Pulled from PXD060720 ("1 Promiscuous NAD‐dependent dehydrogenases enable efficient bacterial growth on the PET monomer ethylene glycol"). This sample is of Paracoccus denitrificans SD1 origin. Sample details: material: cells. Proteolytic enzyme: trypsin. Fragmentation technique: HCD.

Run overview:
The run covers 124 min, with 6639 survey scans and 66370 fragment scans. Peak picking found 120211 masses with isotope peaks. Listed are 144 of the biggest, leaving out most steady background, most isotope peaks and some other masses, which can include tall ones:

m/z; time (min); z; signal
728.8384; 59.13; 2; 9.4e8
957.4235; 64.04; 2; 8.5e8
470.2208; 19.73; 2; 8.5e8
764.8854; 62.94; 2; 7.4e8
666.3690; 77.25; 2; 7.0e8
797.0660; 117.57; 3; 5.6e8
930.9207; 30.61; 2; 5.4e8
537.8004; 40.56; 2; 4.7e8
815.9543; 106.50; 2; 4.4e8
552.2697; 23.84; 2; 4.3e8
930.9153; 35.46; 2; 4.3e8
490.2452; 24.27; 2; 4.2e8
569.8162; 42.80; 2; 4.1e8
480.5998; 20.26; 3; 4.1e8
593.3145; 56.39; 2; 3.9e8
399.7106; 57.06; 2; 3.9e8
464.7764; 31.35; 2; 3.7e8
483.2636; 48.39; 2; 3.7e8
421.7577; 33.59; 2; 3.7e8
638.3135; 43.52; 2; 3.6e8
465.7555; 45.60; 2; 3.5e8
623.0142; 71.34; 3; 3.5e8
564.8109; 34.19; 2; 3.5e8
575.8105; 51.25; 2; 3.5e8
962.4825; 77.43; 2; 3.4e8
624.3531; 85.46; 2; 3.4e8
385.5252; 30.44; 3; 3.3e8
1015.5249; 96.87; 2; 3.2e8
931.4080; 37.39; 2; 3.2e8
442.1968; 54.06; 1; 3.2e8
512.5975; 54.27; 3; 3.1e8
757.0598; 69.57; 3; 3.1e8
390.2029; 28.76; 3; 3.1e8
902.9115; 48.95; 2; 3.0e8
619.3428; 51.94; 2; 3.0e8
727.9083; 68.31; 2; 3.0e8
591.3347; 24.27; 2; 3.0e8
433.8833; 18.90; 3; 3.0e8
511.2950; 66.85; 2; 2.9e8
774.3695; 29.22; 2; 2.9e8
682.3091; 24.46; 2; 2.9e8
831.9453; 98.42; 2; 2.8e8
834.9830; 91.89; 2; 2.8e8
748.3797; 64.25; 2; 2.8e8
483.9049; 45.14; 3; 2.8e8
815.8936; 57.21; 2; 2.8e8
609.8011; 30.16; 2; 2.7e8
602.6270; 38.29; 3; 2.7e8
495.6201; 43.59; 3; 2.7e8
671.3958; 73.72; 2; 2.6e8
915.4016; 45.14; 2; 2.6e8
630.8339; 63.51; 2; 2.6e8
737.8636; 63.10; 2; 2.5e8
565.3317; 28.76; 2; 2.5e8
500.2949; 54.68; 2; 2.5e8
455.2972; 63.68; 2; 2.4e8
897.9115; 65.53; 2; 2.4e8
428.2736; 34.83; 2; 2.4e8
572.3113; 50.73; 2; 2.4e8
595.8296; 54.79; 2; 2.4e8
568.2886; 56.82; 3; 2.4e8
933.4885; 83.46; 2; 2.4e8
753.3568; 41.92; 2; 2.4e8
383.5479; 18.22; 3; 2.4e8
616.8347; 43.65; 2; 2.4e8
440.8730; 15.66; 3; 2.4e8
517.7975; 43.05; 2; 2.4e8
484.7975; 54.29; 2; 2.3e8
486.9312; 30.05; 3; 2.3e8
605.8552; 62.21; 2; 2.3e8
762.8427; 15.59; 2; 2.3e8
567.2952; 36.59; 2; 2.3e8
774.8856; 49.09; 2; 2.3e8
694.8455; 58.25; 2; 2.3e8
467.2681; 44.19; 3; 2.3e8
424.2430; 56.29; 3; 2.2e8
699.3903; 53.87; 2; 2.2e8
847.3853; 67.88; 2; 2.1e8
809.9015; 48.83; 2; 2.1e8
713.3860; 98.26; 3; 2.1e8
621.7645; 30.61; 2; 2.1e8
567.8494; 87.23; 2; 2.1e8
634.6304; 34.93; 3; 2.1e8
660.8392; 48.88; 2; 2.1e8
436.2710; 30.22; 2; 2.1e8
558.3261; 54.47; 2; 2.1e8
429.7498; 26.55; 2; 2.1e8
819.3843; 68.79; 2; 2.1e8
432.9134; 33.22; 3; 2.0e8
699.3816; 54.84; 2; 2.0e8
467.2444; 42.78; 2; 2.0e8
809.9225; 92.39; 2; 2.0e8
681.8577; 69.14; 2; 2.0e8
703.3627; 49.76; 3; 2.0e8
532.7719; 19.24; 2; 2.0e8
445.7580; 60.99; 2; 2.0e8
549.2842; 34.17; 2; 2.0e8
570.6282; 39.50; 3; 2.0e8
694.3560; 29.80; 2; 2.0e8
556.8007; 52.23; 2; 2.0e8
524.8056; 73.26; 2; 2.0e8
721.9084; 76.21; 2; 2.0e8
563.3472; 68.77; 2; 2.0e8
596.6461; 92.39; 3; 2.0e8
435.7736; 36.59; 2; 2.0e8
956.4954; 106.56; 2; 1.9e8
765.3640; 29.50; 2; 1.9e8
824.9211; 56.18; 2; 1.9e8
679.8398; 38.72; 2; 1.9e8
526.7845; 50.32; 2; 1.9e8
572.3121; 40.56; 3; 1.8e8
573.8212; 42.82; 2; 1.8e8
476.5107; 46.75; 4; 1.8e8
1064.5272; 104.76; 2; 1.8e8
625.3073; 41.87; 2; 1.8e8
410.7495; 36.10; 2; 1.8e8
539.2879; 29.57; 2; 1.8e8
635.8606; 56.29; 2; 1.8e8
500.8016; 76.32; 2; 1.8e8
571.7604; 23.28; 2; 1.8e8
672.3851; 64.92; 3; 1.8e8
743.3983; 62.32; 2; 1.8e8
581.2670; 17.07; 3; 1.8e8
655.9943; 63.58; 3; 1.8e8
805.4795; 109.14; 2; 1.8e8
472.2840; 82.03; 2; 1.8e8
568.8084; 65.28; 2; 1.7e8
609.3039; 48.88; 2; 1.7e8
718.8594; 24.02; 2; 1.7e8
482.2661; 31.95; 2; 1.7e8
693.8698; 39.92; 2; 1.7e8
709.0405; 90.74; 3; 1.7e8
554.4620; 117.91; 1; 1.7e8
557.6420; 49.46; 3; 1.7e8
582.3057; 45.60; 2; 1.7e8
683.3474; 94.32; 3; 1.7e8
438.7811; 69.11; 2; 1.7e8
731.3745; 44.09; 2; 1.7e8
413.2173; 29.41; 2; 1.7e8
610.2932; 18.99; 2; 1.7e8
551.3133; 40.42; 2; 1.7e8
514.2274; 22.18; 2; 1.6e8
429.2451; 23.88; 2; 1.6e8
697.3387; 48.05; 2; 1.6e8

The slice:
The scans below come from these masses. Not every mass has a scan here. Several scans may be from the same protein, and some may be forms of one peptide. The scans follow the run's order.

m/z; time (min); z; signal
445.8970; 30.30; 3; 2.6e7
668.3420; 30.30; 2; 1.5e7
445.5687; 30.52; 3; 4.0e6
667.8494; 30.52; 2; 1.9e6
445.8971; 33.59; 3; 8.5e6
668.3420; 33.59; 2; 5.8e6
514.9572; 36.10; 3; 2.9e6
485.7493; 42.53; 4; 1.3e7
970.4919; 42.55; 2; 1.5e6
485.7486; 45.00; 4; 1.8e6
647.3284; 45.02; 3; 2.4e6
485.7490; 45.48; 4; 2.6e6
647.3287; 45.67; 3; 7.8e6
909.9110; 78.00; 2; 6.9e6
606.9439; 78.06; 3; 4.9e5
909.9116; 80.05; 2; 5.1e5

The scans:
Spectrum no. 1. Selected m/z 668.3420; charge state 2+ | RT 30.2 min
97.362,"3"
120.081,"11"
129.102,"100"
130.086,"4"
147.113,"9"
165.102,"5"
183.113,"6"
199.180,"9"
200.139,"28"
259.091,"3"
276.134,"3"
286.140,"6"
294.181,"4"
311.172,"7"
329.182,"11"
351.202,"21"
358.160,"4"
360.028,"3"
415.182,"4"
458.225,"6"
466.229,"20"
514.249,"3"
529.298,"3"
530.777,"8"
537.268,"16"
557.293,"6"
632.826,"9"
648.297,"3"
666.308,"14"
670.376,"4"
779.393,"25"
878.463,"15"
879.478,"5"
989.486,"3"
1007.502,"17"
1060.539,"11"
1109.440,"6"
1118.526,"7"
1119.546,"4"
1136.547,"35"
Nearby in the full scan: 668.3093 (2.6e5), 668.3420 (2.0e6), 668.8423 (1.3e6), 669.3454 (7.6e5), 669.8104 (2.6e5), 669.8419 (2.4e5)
Labelled peaks: 147.11 -> y1+ +K, 294.18 -> y2+ +F, 351.20 -> y3+ +G, 466.23 -> y4+ +N(deam), 537.27 -> y5+ +A, 666.31 -> y6+ +E, 779.39 -> y7+ +L, 878.46 -> y8+ +V, 1007.50 -> y9+ +E, 1136.55 -> y10+ +E, 632.83 -> y11++ +K, 200.14 -> b2+ +AK, 329.18 -> b3+ +E, 458.23 -> b4+ +E, 557.29 -> b5+ +V, 670.38 -> b6+ +L, 129.10 -> y1-H2O+, 130.09 -> y1-NH3+, 648.30 -> y6-H2O+, 989.49 -> y9-H2O+, 1118.53 -> y10-H2O+, 183.11 -> b2-NH3+, 311.17 -> b3-H2O+, 529.30 -> a5+, 259.09 -> internal EE, 358.16 -> internal EEV, 120.08 -> immonium F
Proposed peptide: AKEEVLEAN(deam)GFK, almost certain
Source protein: Branched-chain-amino-acid aminotransferase (ilvE, A1B595)

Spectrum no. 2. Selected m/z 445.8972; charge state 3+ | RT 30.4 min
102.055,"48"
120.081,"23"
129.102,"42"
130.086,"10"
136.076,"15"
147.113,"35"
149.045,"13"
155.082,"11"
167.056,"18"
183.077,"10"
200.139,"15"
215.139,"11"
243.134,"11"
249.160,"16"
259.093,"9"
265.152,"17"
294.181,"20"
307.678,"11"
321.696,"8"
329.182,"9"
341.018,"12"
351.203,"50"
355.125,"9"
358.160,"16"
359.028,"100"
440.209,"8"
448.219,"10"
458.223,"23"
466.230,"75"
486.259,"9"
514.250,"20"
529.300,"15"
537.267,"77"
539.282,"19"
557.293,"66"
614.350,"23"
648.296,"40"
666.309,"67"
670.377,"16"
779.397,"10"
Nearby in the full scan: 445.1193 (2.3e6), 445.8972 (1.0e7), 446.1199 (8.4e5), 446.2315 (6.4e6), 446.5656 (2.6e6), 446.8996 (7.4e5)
The same neutral mass as scan 1, at another charge and at about the same time. Shared peaks include that scan's b6+, y1+, y2+, y3+, y4+, y5+, y6+ and y7+.
Labelled peaks: 147.11 -> y1+ +K, 294.18 -> y2+ +F, 351.20 -> y3+ +G, 466.23 -> y4+ +N(deam), 537.27 -> y5+ +A, 666.31 -> y6+ +E, 779.40 -> y7+ +L, 200.14 -> b2+ +AK, 329.18 -> b3+ +E, 458.22 -> b4+ +E, 557.29 -> b5+ +V, 670.38 -> b6+ +L, 129.10 -> y1-H2O+, 130.09 -> y1-NH3+, 448.22 -> y4-H2O+, 648.30 -> y6-H2O+, 539.28 -> b5-H2O+, 529.30 -> a5+, 215.14 -> internal LE-CO, 243.13 -> internal LE, 259.09 -> internal EE, 358.16 -> internal EEV, 486.26 -> internal KEEV, 102.06 -> immonium E, 120.08 -> immonium F
Proposed peptide: AKEEVLEAN(deam)GFK, almost certain
Source protein: Branched-chain-amino-acid aminotransferase (ilvE, A1B595)

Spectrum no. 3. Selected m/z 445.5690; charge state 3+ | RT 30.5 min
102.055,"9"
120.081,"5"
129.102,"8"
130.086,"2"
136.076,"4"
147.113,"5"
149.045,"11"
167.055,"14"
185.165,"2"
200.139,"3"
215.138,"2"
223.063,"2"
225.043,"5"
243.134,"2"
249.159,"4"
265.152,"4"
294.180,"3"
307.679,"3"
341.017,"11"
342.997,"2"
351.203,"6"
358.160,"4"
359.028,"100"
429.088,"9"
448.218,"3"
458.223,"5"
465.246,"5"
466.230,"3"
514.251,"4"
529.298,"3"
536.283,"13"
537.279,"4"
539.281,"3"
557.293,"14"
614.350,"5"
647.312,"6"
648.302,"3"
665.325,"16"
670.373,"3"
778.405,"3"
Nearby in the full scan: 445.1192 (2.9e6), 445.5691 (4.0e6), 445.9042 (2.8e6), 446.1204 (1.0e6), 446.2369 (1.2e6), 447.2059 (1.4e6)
Compared with scan 1, this peptide measures about 0.98 Da lighter. The peaks in common include that scan's b2+, b4+, b5+, b6+, y1+, y2+ and y3+. Moved by the same mass: that scan's y4+ to 465.25, y5+ to 536.28, y6+ to 665.33, y7+ to 778.41.
Labelled peaks: 147.11 -> y1+ +K, 294.18 -> y2+ +F, 351.20 -> y3+ +G, 465.25 -> y4+ +N, 536.28 -> y5+ +A, 665.33 -> y6+ +E, 778.41 -> y7+ +L, 200.14 -> b2+ +AK, 458.22 -> b4+ +EE, 557.29 -> b5+ +V, 670.37 -> b6+ +L, 129.10 -> y1-H2O+, 130.09 -> y1-NH3+, 448.22 -> y4-NH3+, 647.31 -> y6-H2O+, 648.30 -> y6-NH3+, 539.28 -> b5-H2O+, 529.30 -> a5+, 358.16 -> internal EEV, 102.06 -> immonium E, 120.08 -> immonium F
Proposed peptide: AKEEVLEANGFK, almost certain
Source protein: Branched-chain-amino-acid aminotransferase (ilvE, A1B595)

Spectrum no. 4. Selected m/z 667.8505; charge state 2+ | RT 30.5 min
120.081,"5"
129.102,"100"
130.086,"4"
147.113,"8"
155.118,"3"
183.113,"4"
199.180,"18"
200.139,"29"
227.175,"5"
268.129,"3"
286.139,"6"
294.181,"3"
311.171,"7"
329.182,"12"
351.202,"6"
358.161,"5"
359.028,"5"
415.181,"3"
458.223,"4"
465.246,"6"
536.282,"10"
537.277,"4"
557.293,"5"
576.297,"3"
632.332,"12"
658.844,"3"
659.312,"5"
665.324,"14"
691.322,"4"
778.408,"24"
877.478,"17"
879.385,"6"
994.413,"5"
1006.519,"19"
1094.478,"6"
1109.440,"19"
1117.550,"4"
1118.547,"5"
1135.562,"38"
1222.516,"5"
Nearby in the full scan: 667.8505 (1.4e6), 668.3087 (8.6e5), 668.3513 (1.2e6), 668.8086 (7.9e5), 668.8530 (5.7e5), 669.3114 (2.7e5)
The same neutral mass as scan 3, at another charge and at about the same time. Recurring here: that scan's b5+, y1+, y2+, y3+, y4+, y5+, y6+ and y7+.
Labelled peaks: 147.11 -> y1+ +K, 294.18 -> y2+ +F, 351.20 -> y3+ +G, 465.25 -> y4+ +N, 536.28 -> y5+ +A, 665.32 -> y6+ +E, 778.41 -> y7+ +L, 877.48 -> y8+ +V, 1006.52 -> y9+ +E, 1135.56 -> y10+ +E, 632.33 -> y11++ +K, 200.14 -> b2+ +AK, 329.18 -> b3+ +E, 458.22 -> b4+ +E, 557.29 -> b5+ +V, 129.10 -> y1-H2O+, 130.09 -> y1-NH3+, 1117.55 -> y10-H2O+, 183.11 -> b2-NH3+, 311.17 -> b3-H2O+, 658.84 -> p-H2O++, 358.16 -> internal EEV, 120.08 -> immonium F, 1118.55 -> y10-H2O+ isotope
Proposed peptide: AKEEVLEANGFK, almost certain
Source protein: Branched-chain-amino-acid aminotransferase (ilvE, A1B595)
Probably mixed in: ILDDGMDATDAAK, 2+, precursor 668.31. Ions: 227.18 -> b2+, 576.30 -> y6+, 691.32 -> y7+, 879.39 -> y9+, 994.41 -> y10+, 1109.44 -> y11+

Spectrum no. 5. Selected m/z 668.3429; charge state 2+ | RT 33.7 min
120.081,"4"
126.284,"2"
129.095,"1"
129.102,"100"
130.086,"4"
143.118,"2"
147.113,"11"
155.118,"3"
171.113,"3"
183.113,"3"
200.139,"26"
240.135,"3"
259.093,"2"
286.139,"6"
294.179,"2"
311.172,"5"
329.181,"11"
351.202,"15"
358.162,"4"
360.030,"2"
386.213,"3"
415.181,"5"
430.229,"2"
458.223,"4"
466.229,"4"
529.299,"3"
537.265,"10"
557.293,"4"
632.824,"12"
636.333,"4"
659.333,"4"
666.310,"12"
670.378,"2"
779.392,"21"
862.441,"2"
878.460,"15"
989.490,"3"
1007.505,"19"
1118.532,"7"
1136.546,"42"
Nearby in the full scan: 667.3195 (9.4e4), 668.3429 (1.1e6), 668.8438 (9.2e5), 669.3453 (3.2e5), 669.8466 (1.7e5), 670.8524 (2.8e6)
The same neutral mass as scan 2, in a different charge state, but 3 min later. Shared peaks include that scan's b6+, y1+, y2+, y3+, y4+, y5+, y6+ and y7+.
Labelled peaks: 147.11 -> y1+ +K, 294.18 -> y2+ +F, 351.20 -> y3+ +G, 466.23 -> y4+ +N(deam), 537.27 -> y5+ +A, 666.31 -> y6+ +E, 779.39 -> y7+ +L, 878.46 -> y8+ +V, 1007.51 -> y9+ +E, 1136.55 -> y10+ +E, 632.82 -> y11++ +K, 200.14 -> b2+ +AK, 329.18 -> b3+ +E, 458.22 -> b4+ +E, 557.29 -> b5+ +V, 670.38 -> b6+ +L, 129.10 -> y1-H2O+, 130.09 -> y1-NH3+, 989.49 -> y9-H2O+, 1118.53 -> y10-H2O+, 183.11 -> b2-NH3+, 311.17 -> b3-H2O+, 430.23 -> a4+, 529.30 -> a5+, 659.33 -> p-H2O++, 259.09 -> internal EE, 358.16 -> internal EEV, 120.08 -> immonium F
Proposed peptide: AKEEVLEAN(deam)GFK, almost certain
Source protein: Branched-chain-amino-acid aminotransferase (ilvE, A1B595)

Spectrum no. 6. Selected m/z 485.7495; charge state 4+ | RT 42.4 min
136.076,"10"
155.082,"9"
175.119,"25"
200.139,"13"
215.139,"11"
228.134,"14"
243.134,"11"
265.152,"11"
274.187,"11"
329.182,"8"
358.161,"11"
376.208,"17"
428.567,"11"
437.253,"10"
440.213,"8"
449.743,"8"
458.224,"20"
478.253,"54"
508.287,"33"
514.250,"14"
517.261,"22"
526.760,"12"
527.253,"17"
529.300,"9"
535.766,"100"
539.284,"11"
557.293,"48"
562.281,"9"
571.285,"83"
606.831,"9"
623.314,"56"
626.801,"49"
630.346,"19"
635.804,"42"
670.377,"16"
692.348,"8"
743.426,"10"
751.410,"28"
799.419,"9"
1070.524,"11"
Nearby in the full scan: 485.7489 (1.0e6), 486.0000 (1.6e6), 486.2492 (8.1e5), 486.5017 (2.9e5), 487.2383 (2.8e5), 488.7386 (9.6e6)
Relative to scan 5, the neutral mass is about 604.30 Da heavier. Shared peaks include scan 5's b2+, b3+, b4+, b5+ and b6+. Shifted by that mass: that scan's y1+ to 751.41 (y6+ here), y4+ to 1070.52 (y9+ here).
Labelled peaks: 175.12 -> y1+ +R, 274.19 -> y2+ +V, 437.25 -> y3+ +Y, 508.29 -> y4+ +A, 623.31 -> y5+ +D, 751.41 -> y6+ +K, 376.21 -> y6++, 449.74 -> y7++ +F, 478.25 -> y8++ +G, 1070.52 -> y9+ +N(deam), 535.77 -> y9++, 571.29 -> y10++ +A, 635.80 -> y11++ +E, 692.35 -> y12++ +L, 200.14 -> b2+ +AK, 329.18 -> b3+ +E, 458.22 -> b4+ +E, 557.29 -> b5+ +V, 670.38 -> b6+ +L, 799.42 -> b7+ +E, 526.76 -> y9-H2O++, 527.25 -> y9-NH3++, 562.28 -> y10-H2O++, 626.80 -> y11-H2O++, 440.21 -> b4-H2O+, 539.28 -> b5-H2O+, 529.30 -> a5+, 215.14 -> internal LE-CO, 243.13 -> internal LE, 358.16 -> internal EEV, 136.08 -> immonium Y
Proposed peptide: AKEEVLEAN(deam)GFKDAYVR, almost certain
Source protein: Branched-chain-amino-acid aminotransferase (ilvE, A1B595)

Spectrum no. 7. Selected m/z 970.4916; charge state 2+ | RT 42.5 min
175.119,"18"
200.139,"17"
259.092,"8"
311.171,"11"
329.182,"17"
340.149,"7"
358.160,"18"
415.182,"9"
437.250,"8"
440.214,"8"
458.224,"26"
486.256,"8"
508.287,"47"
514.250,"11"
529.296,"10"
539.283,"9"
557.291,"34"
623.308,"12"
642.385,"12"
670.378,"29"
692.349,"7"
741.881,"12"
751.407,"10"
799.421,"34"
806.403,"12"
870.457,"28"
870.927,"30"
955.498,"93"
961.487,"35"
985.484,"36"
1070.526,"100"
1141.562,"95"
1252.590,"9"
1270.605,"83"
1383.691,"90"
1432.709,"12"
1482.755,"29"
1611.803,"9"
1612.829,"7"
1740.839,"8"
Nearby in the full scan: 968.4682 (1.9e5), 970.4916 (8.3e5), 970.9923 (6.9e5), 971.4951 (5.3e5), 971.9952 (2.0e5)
Same neutral mass as scan 6, at another charge and at about the same time. Recurring here: that scan's b7+, y1+, y3+, y4+, y5+, y6+, y9+ and y12++.
Labelled peaks: 175.12 -> y1+ +R, 437.25 -> y3+ +YV, 508.29 -> y4+ +A, 623.31 -> y5+ +D, 751.41 -> y6+ +K, 955.50 -> y8+ +GF, 1070.53 -> y9+ +N(deam), 1141.56 -> y10+ +A, 1270.61 -> y11+ +E, 1383.69 -> y12+ +L, 692.35 -> y12++, 1482.76 -> y13+ +V, 741.88 -> y13++, 1611.80 -> y14+ +E, 806.40 -> y14++, 1740.84 -> y15+ +E, 870.93 -> y15++, 200.14 -> b2+ +AK, 329.18 -> b3+ +E, 458.22 -> b4+ +E, 557.29 -> b5+ +V, 670.38 -> b6+ +L, 799.42 -> b7+ +E, 870.46 -> b8+ +A, 985.48 -> b9+ +N(deam), 1252.59 -> y11-H2O+, 311.17 -> b3-H2O+, 440.21 -> b4-H2O+, 539.28 -> b5-H2O+, 529.30 -> a5+, 642.39 -> a6+, 961.49 -> p-H2O++, 259.09 -> internal EE, 340.15 -> internal EEV-H2O, 358.16 -> internal EEV, 486.26 -> internal KEEV
Proposed peptide: AKEEVLEAN(deam)GFKDAYVR, almost certain
Source protein: Branched-chain-amino-acid aminotransferase (ilvE, A1B595)

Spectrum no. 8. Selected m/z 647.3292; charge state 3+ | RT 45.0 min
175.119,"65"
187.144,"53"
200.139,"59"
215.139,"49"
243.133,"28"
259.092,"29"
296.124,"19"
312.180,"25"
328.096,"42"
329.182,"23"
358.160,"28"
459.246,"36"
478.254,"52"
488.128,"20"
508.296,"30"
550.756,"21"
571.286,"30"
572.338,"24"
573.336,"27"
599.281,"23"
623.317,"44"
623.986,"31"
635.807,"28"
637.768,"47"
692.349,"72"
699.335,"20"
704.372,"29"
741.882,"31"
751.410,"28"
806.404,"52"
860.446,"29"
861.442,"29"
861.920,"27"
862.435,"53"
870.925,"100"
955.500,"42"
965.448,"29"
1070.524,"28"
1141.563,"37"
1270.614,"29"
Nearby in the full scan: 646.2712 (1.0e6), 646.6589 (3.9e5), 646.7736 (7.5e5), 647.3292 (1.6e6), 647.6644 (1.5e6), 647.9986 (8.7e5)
The same neutral mass as scan 7, in a different charge state, but 2 min later. Recurring here: that scan's y8+, y9+, y10+, y11+, y12++, y13++, y14++ and y15++.
Labelled peaks: 175.12 -> y1+ +R, 623.32 -> y5+, 751.41 -> y6+ +K, 955.50 -> y8+ +GF, 478.25 -> y8++, 1070.52 -> y9+ +N(deam), 1141.56 -> y10+ +A, 571.29 -> y10++, 1270.61 -> y11+ +E, 635.81 -> y11++, 692.35 -> y12++ +L, 741.88 -> y13++ +V, 806.40 -> y14++ +E, 870.93 -> y15++ +E, 200.14 -> b2+ +AK, 329.18 -> b3+ +E, 861.92 -> y15-H2O++, 215.14 -> internal LE-CO, 243.13 -> internal LE, 259.09 -> internal EE, 358.16 -> internal EEV
Proposed peptide: AKEEVLEAN(deam)GFKDAYVR, almost certain
Source protein: Branched-chain-amino-acid aminotransferase (ilvE, A1B595)

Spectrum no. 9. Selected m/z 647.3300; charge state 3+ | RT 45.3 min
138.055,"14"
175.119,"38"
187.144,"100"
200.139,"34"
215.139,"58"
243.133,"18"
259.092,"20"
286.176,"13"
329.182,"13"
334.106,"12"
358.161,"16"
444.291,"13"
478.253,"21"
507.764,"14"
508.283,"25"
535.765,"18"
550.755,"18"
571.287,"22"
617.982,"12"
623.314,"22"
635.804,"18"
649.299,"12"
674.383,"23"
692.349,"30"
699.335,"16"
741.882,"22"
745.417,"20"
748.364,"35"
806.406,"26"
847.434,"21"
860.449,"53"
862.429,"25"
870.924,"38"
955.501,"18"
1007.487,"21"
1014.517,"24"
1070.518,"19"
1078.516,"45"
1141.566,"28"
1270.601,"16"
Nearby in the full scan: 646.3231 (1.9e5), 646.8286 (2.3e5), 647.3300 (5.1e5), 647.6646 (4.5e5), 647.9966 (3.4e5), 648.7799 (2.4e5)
Same neutral mass as scan 7, at another charge, but 3 min later. Shared peaks include scan 7's y8+, y9+, y10+, y11+, y12++, y13++, y14++ and y15++.
Labelled peaks: 175.12 -> y1+ +R, 508.28 -> y4+ +AYV, 623.31 -> y5+ +D, 955.50 -> y8+ +GFK, 478.25 -> y8++, 1070.52 -> y9+ +N(deam), 535.77 -> y9++, 1141.57 -> y10+ +A, 571.29 -> y10++, 1270.60 -> y11+ +E, 635.80 -> y11++, 692.35 -> y12++ +L, 741.88 -> y13++ +V, 806.41 -> y14++ +E, 870.92 -> y15++ +E, 200.14 -> b2+ +AK, 329.18 -> b3+ +E, 215.14 -> internal LE-CO, 243.13 -> internal LE, 259.09 -> internal EE, 358.16 -> internal EEV
Proposed peptide: AKEEVLEAN(deam)GFKDAYVR, almost certain
Source protein: Branched-chain-amino-acid aminotransferase (ilvE, A1B595)

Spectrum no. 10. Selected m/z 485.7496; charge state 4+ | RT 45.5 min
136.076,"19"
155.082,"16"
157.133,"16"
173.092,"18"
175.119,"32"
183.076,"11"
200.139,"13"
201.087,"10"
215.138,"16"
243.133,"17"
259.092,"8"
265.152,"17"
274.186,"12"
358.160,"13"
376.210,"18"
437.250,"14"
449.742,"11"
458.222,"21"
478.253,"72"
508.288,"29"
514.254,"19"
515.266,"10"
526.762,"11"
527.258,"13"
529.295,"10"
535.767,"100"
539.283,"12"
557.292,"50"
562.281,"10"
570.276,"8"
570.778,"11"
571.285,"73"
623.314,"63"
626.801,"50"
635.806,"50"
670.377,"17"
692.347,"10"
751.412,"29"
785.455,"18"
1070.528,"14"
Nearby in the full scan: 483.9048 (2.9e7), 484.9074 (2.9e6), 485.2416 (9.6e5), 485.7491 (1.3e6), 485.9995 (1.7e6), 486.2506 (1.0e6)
The same precursor as scan 6, but 3 min later. Shared peaks include that scan's y6++, y7++, y8++, y9+, y9++, y10++, y11++ and y12++.
Labelled peaks: 175.12 -> y1+ +R, 274.19 -> y2+ +V, 437.25 -> y3+ +Y, 508.29 -> y4+ +A, 623.31 -> y5+ +D, 751.41 -> y6+ +K, 376.21 -> y6++, 449.74 -> y7++ +F, 478.25 -> y8++ +G, 1070.53 -> y9+ +N(deam), 535.77 -> y9++, 571.29 -> y10++ +A, 635.81 -> y11++ +E, 692.35 -> y12++ +L, 200.14 -> b2+ +AK, 458.22 -> b4+ +EE, 557.29 -> b5+ +V, 670.38 -> b6+ +L, 526.76 -> y9-H2O++, 527.26 -> y9-NH3++, 562.28 -> y10-H2O++, 626.80 -> y11-H2O++, 539.28 -> b5-H2O+, 529.30 -> a5+, 173.09 -> internal EA-CO, 183.08 -> internal EA-H2O, 201.09 -> internal EA, 215.14 -> internal LE-CO, 243.13 -> internal LE, 259.09 -> internal EE, 358.16 -> internal EEV, 136.08 -> immonium Y
Proposed peptide: AKEEVLEAN(deam)GFKDAYVR, almost certain
Source protein: Branched-chain-amino-acid aminotransferase (ilvE, A1B595)

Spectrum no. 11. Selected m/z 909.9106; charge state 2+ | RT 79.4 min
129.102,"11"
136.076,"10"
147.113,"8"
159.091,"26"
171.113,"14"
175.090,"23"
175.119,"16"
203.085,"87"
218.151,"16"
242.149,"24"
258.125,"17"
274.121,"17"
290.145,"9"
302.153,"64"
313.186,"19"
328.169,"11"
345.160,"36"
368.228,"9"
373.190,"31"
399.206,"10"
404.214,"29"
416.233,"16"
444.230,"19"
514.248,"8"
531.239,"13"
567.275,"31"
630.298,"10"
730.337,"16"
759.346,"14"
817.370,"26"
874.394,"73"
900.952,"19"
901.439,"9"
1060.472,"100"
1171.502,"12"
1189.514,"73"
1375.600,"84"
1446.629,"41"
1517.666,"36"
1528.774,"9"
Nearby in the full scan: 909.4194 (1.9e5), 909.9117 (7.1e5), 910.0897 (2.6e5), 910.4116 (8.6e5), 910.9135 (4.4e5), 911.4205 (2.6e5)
Labelled peaks: 147.11 -> y1+ +K, 218.15 -> y2+ +A, 404.21 -> y4+ +GE, 567.28 -> y5+ +Y, 730.34 -> y6+ +Y, 817.37 -> y7+ +S, 874.39 -> y8+ +G, 1060.47 -> y9+ +W, 1189.51 -> y10+ +E, 1375.60 -> y11+ +W, 1446.63 -> y12+ +A, 1517.67 -> y13+ +A, 203.09 -> b2+ +MA, 302.15 -> b3+ +V, 373.19 -> b4+ +A, 444.23 -> b5+ +A, 759.35 -> b7+ +WE, 129.10 -> y1-H2O+, 1171.50 -> y10-H2O+, 175.09 -> a2+, 416.23 -> a5+, 171.11 -> internal AV, 242.15 -> internal AVA, 258.13 -> internal AW, 313.19 -> internal AVAA, 136.08 -> immonium Y, 159.09 -> immonium W
Proposed peptide: MAVAAWEWGSYYGEAK, almost certain
Source protein: Branched-chain-amino-acid aminotransferase (ilvE, A1B595)

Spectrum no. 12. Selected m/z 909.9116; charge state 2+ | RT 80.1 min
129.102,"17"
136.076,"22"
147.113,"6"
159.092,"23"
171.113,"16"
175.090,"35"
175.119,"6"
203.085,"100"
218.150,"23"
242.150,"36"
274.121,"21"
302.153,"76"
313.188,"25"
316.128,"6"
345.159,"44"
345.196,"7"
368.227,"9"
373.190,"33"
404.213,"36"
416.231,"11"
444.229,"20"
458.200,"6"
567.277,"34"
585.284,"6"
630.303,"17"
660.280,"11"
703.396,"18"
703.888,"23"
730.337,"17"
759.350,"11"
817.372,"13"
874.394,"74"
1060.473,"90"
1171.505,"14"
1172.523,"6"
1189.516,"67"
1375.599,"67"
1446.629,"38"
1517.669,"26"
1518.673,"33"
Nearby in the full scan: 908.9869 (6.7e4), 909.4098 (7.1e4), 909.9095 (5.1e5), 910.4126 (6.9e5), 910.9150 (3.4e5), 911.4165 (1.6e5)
Same precursor as scan 11. Shared peaks include scan 11's y6+, y7+, y8+, y9+, y10+, y11+, y12+ and y13+.
Labelled peaks: 147.11 -> y1+ +K, 218.15 -> y2+ +A, 404.21 -> y4+ +GE, 567.28 -> y5+ +Y, 730.34 -> y6+ +Y, 817.37 -> y7+ +S, 874.39 -> y8+ +G, 1060.47 -> y9+ +W, 1189.52 -> y10+ +E, 1375.60 -> y11+ +W, 1446.63 -> y12+ +A, 1517.67 -> y13+ +A, 203.09 -> b2+ +MA, 302.15 -> b3+ +V, 373.19 -> b4+ +A, 444.23 -> b5+ +A, 630.30 -> b6+ +W, 759.35 -> b7+ +E, 129.10 -> y1-H2O+, 1171.51 -> y10-H2O+, 175.09 -> a2+, 345.20 -> a4+, 416.23 -> a5+, 171.11 -> internal AV, 242.15 -> internal AVA, 313.19 -> internal AVAA, 316.13 -> internal WE, 458.20 -> internal AAWE, 136.08 -> immonium Y, 159.09 -> immonium W, 1518.67 -> y13+ isotope
Proposed peptide: MAVAAWEWGSYYGEAK, almost certain
Source protein: Branched-chain-amino-acid aminotransferase (ilvE, A1B595)

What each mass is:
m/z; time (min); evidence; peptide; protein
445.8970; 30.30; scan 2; AKEEVLEAN(deam)GFK; ilvE
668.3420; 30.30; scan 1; AKEEVLEAN(deam)GFK; ilvE
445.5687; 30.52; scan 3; AKEEVLEANGFK; ilvE
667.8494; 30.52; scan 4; AKEEVLEANGFK; ilvE
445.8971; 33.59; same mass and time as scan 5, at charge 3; AKEEVLEAN(deam)GFK; ilvE
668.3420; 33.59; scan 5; AKEEVLEAN(deam)GFK; ilvE
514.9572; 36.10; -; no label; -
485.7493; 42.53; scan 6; AKEEVLEAN(deam)GFKDAYVR; ilvE
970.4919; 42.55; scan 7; AKEEVLEAN(deam)GFKDAYVR; ilvE
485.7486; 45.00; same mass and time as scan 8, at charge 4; AKEEVLEAN(deam)GFKDAYVR; ilvE
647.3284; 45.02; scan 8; AKEEVLEAN(deam)GFKDAYVR; ilvE
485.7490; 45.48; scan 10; AKEEVLEAN(deam)GFKDAYVR; ilvE
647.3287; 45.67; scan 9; AKEEVLEAN(deam)GFKDAYVR; ilvE
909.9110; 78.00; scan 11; MAVAAWEWGSYYGEAK; ilvE
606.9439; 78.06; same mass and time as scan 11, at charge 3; MAVAAWEWGSYYGEAK; ilvE
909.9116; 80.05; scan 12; MAVAAWEWGSYYGEAK; ilvE

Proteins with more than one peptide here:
- Scans 1, 2, 3, 4, 5, 6, 7, 8, 9, 10, 11 and 12: 3 peptides of Branched-chain-amino-acid aminotransferase (ilvE, A1B595). These scans cover residues 81-97 and 119-134 of its 289 residues.